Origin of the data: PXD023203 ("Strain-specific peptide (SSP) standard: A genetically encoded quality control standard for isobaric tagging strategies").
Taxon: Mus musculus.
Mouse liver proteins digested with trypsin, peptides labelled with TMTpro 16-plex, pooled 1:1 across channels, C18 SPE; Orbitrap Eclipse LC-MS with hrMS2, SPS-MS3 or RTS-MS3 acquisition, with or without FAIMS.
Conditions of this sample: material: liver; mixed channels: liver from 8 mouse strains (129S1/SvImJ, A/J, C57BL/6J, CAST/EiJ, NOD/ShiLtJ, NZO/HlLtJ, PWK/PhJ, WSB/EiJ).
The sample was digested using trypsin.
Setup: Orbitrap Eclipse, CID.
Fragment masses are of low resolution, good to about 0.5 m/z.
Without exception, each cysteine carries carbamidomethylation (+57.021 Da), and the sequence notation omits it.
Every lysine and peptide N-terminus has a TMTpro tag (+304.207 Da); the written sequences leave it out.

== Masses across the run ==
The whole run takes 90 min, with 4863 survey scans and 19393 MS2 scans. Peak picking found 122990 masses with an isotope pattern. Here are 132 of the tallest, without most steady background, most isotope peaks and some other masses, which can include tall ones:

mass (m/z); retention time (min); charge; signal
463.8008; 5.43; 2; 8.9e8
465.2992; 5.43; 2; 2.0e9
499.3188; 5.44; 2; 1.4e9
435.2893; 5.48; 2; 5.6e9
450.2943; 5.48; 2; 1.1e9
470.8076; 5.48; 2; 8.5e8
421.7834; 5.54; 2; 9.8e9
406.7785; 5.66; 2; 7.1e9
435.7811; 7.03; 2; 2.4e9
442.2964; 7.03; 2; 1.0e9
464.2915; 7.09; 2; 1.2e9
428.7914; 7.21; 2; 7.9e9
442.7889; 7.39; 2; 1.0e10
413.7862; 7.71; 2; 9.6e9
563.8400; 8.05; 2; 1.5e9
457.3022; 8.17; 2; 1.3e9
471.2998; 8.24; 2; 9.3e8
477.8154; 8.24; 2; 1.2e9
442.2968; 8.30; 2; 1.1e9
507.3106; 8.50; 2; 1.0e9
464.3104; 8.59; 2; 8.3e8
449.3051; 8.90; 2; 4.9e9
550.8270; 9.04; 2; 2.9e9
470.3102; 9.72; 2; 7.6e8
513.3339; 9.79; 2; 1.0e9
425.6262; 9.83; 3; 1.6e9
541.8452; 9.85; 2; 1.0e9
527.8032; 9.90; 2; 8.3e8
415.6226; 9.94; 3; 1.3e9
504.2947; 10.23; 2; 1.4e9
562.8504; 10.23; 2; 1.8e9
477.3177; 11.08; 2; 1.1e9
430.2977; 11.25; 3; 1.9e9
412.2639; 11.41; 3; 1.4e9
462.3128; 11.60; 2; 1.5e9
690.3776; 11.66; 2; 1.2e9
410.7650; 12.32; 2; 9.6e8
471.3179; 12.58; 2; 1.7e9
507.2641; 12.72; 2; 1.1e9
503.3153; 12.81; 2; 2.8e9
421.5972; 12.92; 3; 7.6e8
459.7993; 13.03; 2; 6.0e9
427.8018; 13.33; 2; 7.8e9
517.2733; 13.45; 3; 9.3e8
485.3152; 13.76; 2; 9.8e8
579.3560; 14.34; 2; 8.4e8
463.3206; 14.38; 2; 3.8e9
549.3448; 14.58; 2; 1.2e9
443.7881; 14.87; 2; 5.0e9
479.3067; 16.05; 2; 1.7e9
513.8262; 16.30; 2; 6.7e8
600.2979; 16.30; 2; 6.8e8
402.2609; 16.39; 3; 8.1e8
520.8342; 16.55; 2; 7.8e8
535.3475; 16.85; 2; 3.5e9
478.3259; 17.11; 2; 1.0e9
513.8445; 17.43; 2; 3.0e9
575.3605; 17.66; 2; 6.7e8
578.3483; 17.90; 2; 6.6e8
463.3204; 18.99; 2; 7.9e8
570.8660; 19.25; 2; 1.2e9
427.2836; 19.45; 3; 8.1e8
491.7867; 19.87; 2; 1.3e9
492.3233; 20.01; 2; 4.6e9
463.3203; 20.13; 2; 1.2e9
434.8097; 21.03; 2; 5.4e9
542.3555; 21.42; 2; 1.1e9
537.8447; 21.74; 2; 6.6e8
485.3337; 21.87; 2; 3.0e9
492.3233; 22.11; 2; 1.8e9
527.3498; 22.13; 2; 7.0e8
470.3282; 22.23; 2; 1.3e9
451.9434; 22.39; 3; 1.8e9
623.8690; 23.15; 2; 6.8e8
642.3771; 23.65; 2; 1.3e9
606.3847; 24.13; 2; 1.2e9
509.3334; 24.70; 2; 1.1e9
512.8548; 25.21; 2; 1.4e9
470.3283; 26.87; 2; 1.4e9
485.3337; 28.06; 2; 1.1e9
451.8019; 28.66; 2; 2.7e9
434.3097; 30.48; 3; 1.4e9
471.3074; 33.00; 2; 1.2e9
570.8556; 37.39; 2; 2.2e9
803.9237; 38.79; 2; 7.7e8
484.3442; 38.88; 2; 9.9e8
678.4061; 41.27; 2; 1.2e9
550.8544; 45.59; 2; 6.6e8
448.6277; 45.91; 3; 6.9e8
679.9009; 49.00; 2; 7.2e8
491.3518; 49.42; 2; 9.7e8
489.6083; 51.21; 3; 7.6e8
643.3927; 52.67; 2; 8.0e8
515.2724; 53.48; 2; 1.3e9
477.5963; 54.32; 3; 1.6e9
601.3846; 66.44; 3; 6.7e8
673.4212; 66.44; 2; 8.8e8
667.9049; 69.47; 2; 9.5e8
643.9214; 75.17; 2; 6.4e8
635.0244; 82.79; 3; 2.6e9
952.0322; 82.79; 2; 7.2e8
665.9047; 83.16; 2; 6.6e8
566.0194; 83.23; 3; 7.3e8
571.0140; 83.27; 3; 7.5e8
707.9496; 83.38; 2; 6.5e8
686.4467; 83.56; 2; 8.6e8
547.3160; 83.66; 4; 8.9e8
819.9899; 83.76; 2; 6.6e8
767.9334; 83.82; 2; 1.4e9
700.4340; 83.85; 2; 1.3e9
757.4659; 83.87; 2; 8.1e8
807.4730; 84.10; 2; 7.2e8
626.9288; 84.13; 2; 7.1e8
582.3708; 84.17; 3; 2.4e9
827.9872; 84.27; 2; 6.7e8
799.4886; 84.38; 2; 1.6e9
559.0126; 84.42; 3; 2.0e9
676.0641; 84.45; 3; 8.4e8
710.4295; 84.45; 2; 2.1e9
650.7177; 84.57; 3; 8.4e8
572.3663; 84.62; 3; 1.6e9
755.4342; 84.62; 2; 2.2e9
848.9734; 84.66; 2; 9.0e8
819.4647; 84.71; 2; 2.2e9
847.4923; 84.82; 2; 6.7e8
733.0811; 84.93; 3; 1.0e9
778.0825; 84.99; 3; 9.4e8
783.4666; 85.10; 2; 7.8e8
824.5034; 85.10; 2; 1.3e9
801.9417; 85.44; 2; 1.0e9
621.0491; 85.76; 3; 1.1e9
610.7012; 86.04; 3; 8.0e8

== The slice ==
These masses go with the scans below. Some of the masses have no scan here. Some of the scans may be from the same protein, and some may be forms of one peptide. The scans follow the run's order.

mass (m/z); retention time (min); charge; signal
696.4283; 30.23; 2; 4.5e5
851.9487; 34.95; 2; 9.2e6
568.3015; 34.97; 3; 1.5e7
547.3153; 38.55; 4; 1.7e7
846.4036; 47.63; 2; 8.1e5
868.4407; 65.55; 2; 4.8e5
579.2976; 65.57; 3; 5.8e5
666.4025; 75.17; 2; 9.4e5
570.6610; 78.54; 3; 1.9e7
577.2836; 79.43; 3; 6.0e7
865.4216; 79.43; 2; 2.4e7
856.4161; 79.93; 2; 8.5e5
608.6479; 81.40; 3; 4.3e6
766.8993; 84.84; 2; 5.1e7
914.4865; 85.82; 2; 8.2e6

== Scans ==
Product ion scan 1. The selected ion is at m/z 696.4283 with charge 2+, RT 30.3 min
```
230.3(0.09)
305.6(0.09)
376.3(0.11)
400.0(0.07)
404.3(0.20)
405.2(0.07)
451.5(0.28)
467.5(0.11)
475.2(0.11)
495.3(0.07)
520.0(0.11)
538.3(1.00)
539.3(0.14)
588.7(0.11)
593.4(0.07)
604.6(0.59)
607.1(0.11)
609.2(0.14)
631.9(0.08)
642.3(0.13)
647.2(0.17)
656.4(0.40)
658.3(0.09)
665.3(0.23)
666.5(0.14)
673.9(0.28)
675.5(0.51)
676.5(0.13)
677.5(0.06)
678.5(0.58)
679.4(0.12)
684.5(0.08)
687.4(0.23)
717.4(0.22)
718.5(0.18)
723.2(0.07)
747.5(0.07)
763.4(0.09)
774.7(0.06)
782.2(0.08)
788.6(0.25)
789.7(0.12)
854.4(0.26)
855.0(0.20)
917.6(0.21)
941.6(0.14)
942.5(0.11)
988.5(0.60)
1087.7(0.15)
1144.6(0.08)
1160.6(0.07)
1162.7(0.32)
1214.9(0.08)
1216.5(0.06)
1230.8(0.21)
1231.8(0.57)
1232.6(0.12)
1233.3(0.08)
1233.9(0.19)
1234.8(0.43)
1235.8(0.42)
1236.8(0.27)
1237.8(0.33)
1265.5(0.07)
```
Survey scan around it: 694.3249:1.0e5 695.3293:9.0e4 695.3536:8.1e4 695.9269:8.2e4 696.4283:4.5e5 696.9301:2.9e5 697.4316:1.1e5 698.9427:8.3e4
Peak identities: a1+ = 376.3, b1+ = 404.3, b1+ 13C = 405.2, y1+ = 451.5, b2+ = 475.2, y6++ = 495.3, y2+ = 538.3, y2+ 13C = 539.3, b3+ = 604.6, y3+ = 675.5, y3+ 13C = 676.5, prec-H2O++ = 687.4, b4+ = 717.4, y4+ = 788.6, y4+ 13C = 789.7, b5+ = 854.4, y5+ = 917.6, b6+ = 941.6, b6+ 13C = 942.5, y6+ = 988.5
Top candidate: VAELHSK, 99%

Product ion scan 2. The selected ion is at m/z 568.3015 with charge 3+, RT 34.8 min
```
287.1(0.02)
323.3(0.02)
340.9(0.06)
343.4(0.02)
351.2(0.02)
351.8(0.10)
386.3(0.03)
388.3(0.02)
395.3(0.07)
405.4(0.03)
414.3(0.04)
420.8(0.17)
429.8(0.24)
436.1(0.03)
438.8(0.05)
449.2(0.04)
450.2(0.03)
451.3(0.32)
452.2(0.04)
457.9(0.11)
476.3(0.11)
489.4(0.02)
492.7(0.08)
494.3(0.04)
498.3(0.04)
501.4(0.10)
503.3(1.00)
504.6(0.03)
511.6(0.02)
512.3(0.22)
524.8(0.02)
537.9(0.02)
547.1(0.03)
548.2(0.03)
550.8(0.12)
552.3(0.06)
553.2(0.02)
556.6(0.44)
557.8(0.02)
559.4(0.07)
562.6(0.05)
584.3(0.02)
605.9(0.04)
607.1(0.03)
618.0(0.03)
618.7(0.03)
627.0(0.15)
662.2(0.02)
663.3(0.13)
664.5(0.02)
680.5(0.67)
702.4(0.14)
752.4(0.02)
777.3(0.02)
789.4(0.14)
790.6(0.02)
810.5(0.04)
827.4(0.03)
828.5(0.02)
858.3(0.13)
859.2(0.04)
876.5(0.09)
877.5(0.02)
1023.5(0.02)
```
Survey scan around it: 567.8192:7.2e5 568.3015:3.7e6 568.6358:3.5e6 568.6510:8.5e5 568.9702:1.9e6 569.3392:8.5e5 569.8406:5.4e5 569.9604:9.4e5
Peak identities: y3++ = 340.9, b4++ = 351.8, b5-H2O++ = 386.3, b5++ = 395.3, y4++ = 414.3, b6-H2O++ = 429.8, b6++ = 438.8, y1+ = 451.3, y1+ 13C = 452.2, y5++ = 457.9, b2+ = 476.3, y6-NH3++ or y6-H2O++ = 492.7, y6++ = 501.4, b7-H2O++ = 503.3, b7++ = 512.3, b9-H2O++ = 618.0, b9++ = 627.0, y3+ = 680.5, b4+ = 702.4, b5+ = 789.4, b5+ 13C = 790.6, y4-NH3+ = 810.5, y4+ = 827.4, y4+ 13C = 828.5, b6+ = 876.5, b6+ 13C = 877.5, b7+ = 1023.5
Top candidate: GNPESSFNDK, 99%

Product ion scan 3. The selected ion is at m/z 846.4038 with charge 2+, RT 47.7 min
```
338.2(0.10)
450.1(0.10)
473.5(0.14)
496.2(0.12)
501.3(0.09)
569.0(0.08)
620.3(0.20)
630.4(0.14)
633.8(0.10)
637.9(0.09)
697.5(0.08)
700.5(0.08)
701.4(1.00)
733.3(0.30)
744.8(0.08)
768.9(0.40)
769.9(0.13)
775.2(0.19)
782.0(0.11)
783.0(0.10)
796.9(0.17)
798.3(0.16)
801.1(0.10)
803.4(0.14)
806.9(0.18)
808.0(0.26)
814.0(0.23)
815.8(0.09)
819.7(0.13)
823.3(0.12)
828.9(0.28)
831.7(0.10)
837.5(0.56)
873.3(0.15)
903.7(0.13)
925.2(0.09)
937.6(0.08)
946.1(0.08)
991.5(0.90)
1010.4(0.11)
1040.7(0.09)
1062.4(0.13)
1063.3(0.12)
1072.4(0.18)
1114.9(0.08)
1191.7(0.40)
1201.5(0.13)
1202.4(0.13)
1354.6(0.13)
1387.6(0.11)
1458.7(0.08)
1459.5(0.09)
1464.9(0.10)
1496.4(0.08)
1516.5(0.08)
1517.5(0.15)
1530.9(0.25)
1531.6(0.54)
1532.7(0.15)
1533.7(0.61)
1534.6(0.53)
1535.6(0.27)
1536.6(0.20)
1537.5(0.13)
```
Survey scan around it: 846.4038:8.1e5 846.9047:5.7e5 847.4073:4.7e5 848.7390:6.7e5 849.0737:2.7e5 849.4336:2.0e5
Peak identities: y2+ = 338.2, y3+ = 501.3, b2+ = 620.3, y4+ = 630.4, y5+ = 701.4, y6-H2O+ = 798.3, b4+ = 819.7, prec-H2O++ = 837.5, y7+ = 873.3, b6+ = 991.5, b7+ = 1062.4, y9+ = 1072.4, b8+ = 1191.7, y10+ = 1201.5, b9+ = 1354.6, b10+ = 1517.5
Top candidate: WEQAGDAEYYR, 99%

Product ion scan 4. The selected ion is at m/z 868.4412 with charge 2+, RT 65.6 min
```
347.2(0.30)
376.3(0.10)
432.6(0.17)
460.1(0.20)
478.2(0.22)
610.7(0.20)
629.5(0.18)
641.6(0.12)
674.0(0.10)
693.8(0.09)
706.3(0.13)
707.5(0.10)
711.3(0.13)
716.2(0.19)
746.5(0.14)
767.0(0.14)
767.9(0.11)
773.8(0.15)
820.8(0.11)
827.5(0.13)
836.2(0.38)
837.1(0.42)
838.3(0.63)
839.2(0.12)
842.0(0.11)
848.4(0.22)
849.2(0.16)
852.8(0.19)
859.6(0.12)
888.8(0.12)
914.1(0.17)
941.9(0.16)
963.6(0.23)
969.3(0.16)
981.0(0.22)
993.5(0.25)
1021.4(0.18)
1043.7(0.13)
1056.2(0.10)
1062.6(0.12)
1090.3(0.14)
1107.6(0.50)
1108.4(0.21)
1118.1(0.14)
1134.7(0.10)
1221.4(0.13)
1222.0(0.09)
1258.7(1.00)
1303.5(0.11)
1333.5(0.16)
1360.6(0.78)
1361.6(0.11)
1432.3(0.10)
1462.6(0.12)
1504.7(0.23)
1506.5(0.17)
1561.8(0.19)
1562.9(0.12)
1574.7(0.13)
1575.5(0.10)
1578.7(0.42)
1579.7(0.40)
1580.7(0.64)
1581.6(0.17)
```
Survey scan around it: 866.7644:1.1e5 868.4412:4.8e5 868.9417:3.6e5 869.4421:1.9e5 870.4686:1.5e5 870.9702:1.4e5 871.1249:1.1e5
Peak identities: b1+ = 376.3, y5+ = 629.5, prec-H2O++ = 859.6, b6+ = 993.5, b7+ = 1107.6, y10+ = 1303.5, b9+ = 1333.5, y11+ = 1360.6, y11+ 13C = 1361.6, b10+ = 1462.6, b11+ = 1561.8, b11+ 13C = 1562.9
Top candidate: AGPWNYNPEEVR, 99%

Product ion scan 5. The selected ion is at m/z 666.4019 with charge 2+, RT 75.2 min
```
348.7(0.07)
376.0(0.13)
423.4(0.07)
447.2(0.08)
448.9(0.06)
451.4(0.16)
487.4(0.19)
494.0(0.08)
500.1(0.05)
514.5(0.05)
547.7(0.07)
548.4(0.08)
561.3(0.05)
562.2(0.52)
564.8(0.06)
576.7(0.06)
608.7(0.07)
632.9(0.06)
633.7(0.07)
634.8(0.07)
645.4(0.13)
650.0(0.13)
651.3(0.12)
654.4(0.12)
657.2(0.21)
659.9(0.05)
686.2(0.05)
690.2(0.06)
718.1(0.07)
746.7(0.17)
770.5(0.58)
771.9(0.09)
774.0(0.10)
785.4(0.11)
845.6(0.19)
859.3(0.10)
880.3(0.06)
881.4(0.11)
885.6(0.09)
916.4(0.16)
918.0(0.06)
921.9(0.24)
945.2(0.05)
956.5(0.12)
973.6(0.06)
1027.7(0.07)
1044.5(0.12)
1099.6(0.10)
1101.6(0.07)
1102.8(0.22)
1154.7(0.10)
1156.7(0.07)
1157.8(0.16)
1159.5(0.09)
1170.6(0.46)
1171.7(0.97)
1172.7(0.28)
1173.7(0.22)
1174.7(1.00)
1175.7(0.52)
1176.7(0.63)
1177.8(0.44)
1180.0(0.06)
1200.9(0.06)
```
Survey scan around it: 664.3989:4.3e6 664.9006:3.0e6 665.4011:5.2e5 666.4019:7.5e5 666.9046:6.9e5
Peak identities: b2+ = 447.2, y5+ = 487.4, b3+ = 562.2, y8+ = 770.5, b6+ = 845.6, y9+ = 885.6, b7+ = 916.4, y10+ = 956.5, b8+ = 973.6, b9+ = 1044.5, b10+ = 1157.8
Top candidate: AADALVAGAIR, 99%

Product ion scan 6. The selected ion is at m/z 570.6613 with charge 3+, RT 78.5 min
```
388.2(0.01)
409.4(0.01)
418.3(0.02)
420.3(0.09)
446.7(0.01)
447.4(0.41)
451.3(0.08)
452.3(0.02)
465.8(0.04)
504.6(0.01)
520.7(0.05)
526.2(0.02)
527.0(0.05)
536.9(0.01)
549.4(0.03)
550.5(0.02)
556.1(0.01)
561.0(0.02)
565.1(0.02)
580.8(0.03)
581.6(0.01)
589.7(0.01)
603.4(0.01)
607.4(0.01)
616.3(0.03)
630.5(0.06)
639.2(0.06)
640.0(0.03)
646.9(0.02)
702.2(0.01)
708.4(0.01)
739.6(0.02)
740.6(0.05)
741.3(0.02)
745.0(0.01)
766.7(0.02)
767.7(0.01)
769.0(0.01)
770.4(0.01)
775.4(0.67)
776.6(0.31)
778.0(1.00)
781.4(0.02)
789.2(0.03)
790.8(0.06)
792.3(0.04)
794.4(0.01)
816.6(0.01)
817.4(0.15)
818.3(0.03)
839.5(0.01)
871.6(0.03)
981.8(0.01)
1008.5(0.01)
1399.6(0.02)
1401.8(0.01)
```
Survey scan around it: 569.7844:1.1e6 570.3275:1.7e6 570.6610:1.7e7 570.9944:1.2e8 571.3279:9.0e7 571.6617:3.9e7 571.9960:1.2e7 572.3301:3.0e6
Peak identities: b1+ = 418.3, b5++ = 420.3, y1+ = 451.3, y1+ 13C = 452.3, b9++ = 630.5, y9++ = 646.9, y5+ = 871.6, y6+ = 1008.5
Top candidate: INAVDYASVK, carrying a sodium ion in place of a proton (+21.982 Da) at an undetermined site, 40%

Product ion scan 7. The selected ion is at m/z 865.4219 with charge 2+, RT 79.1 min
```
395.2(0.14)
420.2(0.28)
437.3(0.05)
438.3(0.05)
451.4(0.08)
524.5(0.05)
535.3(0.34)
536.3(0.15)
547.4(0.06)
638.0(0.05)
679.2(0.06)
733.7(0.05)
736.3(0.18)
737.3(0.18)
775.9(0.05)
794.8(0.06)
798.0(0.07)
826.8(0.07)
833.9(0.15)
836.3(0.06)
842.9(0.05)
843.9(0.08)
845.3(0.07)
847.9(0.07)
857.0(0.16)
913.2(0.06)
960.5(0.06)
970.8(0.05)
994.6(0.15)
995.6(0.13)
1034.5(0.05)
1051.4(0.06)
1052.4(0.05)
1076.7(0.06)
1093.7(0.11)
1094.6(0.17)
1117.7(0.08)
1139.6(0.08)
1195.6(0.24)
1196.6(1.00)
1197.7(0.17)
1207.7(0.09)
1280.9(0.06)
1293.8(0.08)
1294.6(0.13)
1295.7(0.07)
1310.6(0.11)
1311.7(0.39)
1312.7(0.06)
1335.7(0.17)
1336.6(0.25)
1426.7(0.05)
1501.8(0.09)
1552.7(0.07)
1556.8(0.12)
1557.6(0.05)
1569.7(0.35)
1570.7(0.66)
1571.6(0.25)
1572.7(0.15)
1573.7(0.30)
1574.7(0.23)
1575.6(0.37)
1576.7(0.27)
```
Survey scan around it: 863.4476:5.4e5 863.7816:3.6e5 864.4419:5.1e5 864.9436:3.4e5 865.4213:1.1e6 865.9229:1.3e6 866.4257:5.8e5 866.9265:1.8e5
Peak identities: y3+ = 395.2, b1+ = 420.2, y4+ = 524.5, b2+ = 535.3, b2+ 13C = 536.3, b4+ = 679.2, y6+ = 736.3, b6+ = 994.6, y8-NH3+ = 1034.5, y8+ = 1051.4, y8+ 13C = 1052.4, b7+ = 1093.7, y10+ = 1195.6, y11+ = 1310.6, b9+ = 1335.7
Top candidate: DDGSWEVIEGYR, 99%

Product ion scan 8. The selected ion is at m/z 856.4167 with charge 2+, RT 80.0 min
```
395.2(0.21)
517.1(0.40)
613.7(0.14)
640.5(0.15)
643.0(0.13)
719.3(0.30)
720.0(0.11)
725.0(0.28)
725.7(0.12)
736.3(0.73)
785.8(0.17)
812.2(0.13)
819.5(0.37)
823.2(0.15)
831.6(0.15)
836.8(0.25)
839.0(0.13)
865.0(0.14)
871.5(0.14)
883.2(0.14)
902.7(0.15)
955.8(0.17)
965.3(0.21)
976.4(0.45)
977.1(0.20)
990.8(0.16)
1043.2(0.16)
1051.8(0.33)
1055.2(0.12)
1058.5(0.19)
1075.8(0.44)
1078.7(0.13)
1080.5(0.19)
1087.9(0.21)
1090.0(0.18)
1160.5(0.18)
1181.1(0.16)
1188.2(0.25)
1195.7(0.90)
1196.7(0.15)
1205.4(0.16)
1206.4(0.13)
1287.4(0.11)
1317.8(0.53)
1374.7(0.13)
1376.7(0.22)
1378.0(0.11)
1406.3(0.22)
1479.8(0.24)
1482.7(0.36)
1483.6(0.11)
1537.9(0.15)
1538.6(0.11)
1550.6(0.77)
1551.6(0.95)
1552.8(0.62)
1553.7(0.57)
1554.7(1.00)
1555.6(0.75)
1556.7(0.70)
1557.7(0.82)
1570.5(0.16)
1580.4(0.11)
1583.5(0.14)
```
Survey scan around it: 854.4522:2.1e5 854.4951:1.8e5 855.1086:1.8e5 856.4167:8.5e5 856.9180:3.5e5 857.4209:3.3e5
Peak identities: y3+ = 395.2, b2+ = 517.1, y6-NH3+ = 719.3, y6+ = 736.3, b6+ = 976.4, y8+ = 1051.8, y10+ = 1195.7, y10+ 13C = 1196.7, b9+ = 1317.8, b10+ = 1374.7
Top candidate: DD[Dehydrated]GSWEVIEGYR, 45%; D[Dehydrated]DGSWEVIEGYR, 45%
Same sequence; the site is what is uncertain.

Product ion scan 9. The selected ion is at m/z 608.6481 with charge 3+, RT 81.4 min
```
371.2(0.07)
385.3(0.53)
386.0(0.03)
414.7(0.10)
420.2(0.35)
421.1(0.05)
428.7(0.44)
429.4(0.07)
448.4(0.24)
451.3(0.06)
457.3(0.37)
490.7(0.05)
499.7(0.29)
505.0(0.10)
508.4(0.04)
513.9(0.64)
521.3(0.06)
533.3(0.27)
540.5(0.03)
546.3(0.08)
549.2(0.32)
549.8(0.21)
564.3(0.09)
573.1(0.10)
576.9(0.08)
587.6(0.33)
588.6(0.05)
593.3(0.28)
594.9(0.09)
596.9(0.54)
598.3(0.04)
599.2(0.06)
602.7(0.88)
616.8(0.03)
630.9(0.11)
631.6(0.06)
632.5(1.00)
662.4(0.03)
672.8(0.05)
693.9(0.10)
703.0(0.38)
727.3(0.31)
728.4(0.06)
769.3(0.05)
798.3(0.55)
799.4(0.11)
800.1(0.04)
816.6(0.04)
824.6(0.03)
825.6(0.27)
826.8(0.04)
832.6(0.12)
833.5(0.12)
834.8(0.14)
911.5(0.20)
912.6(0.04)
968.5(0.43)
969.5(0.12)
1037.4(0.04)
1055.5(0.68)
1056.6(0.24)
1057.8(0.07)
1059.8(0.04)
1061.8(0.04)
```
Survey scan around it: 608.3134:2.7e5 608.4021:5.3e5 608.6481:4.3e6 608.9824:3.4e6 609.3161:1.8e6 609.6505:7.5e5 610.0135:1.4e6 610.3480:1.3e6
Peak identities: b4++ = 385.3, b1+ = 420.2, b1+ 13C = 421.1, b5++ = 428.7, b6-H2O++ = 448.4, b6++ = 457.3, b7-H2O++ = 505.0, b7++ = 513.9, b2+ = 533.3, y4-H2O+ = 546.3, b8++ = 549.2, y4+ = 564.3, y10++ = 596.9, prec-H2O+++ = 602.7, b9++ = 630.9, b3+ = 632.5, y12-H2O++ = 693.9, y12++ = 703.0, y5+ = 727.3, y5+ 13C = 728.4, y6+ = 798.3, y6+ 13C = 799.4, b12++ = 825.6, y7+ = 911.5, y7+ 13C = 912.6, y8+ = 968.5, y8+ 13C = 969.5, y9+ = 1055.5, y9+ 13C = 1056.6
Top candidate: DIVHSGLAYT[Formyl]MER, 80%

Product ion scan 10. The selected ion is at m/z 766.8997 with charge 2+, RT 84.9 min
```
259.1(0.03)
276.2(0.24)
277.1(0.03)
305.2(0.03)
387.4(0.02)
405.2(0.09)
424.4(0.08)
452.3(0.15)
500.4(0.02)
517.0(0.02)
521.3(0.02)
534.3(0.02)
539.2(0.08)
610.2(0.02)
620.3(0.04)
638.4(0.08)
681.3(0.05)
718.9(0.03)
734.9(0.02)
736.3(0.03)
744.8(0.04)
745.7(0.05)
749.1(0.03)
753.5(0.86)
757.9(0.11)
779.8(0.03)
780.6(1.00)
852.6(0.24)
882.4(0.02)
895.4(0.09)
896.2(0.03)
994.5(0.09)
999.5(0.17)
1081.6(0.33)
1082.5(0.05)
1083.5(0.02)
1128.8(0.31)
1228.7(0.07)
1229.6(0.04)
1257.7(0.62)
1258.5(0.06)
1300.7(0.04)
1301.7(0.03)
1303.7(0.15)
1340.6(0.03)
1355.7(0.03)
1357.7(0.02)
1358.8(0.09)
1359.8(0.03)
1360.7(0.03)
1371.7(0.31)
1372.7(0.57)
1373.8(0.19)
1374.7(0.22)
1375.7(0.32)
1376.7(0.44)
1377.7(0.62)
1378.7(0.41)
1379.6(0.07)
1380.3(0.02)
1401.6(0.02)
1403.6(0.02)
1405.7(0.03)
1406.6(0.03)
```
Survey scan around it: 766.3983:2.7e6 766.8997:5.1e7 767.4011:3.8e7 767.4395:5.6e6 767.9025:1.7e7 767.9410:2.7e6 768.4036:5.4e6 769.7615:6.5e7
Peak identities: y2+ = 276.2, y3-H2O+ = 387.4, y3+ = 405.2, a1+ = 424.4, b1+ = 452.3, b2-H2O+ = 521.3, y4+ = 534.3, b2+ = 539.2, b3+ = 638.4, y5+ = 681.3, b4+ = 753.5, prec-H2O++ = 757.9, y6+ = 780.6, b5+ = 852.6, y7+ = 895.4, y7+ 13C = 896.2, y8+ = 994.5, b6+ = 999.5, y9+ = 1081.6, y9+ 13C = 1082.5, b7+ = 1128.8, b8+ = 1257.7, b8+ 13C = 1258.5, b9+ = 1358.8, b9+ 13C = 1359.8
Top candidate: FSVDVFEETR, 99%

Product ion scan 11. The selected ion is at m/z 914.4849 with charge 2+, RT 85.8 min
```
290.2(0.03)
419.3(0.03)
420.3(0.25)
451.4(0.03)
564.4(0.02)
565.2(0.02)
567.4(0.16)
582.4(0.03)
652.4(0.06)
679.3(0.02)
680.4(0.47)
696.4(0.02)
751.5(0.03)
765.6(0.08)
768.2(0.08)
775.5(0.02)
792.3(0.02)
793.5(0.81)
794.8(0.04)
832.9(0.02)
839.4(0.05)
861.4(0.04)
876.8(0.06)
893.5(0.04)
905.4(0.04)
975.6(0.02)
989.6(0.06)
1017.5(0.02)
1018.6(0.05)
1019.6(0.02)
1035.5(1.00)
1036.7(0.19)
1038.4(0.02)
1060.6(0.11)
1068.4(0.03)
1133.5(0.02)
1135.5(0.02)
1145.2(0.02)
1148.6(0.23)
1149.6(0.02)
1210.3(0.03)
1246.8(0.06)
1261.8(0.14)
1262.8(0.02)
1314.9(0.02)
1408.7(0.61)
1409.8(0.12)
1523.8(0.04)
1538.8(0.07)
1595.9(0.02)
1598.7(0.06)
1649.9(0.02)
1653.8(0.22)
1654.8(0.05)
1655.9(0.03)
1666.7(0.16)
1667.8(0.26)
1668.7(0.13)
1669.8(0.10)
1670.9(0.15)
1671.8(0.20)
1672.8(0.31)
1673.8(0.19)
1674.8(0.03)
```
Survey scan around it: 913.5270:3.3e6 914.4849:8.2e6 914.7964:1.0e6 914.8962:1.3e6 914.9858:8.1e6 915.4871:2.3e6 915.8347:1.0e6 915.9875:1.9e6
Peak identities: y2+ = 290.2, y3+ = 419.3, b1+ = 420.3, y4-NH3+ = 565.2, b2+ = 567.4, y4+ = 582.4, a3+ = 652.4, b3+ = 680.4, y5-NH3+ = 751.5, a4+ = 765.6, y5+ = 768.2, b4-H2O+ = 775.5, b4+ = 793.5, y6+ = 839.4, prec-H2O++ = 905.4, b6+ = 989.6, y8-H2O+ = 1017.5, y8-NH3+ = 1018.6, y8-NH3+ 13C = 1019.6, y8+ = 1035.5, y8+ 13C = 1036.7, b7+ = 1060.6, y9+ = 1148.6, y9+ 13C = 1149.6, b8+ = 1246.8, y10+ = 1261.8, y10+ 13C = 1262.8, y11+ = 1408.7, b9+ = 1409.8, b10+ = 1538.8, b11+ = 1653.8, b11+ 13C = 1654.8
Top candidate: DFLIPVAWYEDR, 99%

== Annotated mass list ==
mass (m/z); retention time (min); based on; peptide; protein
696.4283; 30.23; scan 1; VAELHSK; Rrbp1
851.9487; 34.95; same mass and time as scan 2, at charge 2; GNPESSFNDK; Cyp2d26
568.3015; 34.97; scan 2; GNPESSFNDK; Cyp2d26
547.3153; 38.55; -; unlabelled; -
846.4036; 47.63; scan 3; WEQAGDAEYYR; a variant or close relative of H2-D1
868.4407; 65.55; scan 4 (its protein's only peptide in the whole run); AGPWNYNPEEVR; Dio1 (rests on one peptide)
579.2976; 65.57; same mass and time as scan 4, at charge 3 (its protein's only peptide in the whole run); AGPWNYNPEEVR; Dio1 (rests on one peptide)
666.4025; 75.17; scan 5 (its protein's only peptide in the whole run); AADALVAGAIR; Adck5 (rests on one peptide)
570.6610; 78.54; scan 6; INAVDYASVK, carrying a sodium ion in place of a proton (+21.982 Da) at an undetermined site (only a guess); Abhd14b, if the peptide is right
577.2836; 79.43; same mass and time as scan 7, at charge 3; DDGSWEVIEGYR; Glud1
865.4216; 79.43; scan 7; DDGSWEVIEGYR; Glud1
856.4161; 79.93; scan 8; DD[Dehydrated]GSWEVIEGYR (site uncertain); Glud1
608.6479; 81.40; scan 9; DIVHSGLAYT[Formyl]MER (uncertain); Glud1, if the peptide is right
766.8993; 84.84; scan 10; FSVDVFEETR; Hgd
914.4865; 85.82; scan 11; DFLIPVAWYEDR; Hgd

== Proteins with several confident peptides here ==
- Scans 10 and 11: 2 peptides of Homogentisate 1,2-dioxygenase (Hgd, O09173). These scans cover residues 188-197 and 226-237 of its 445 residues.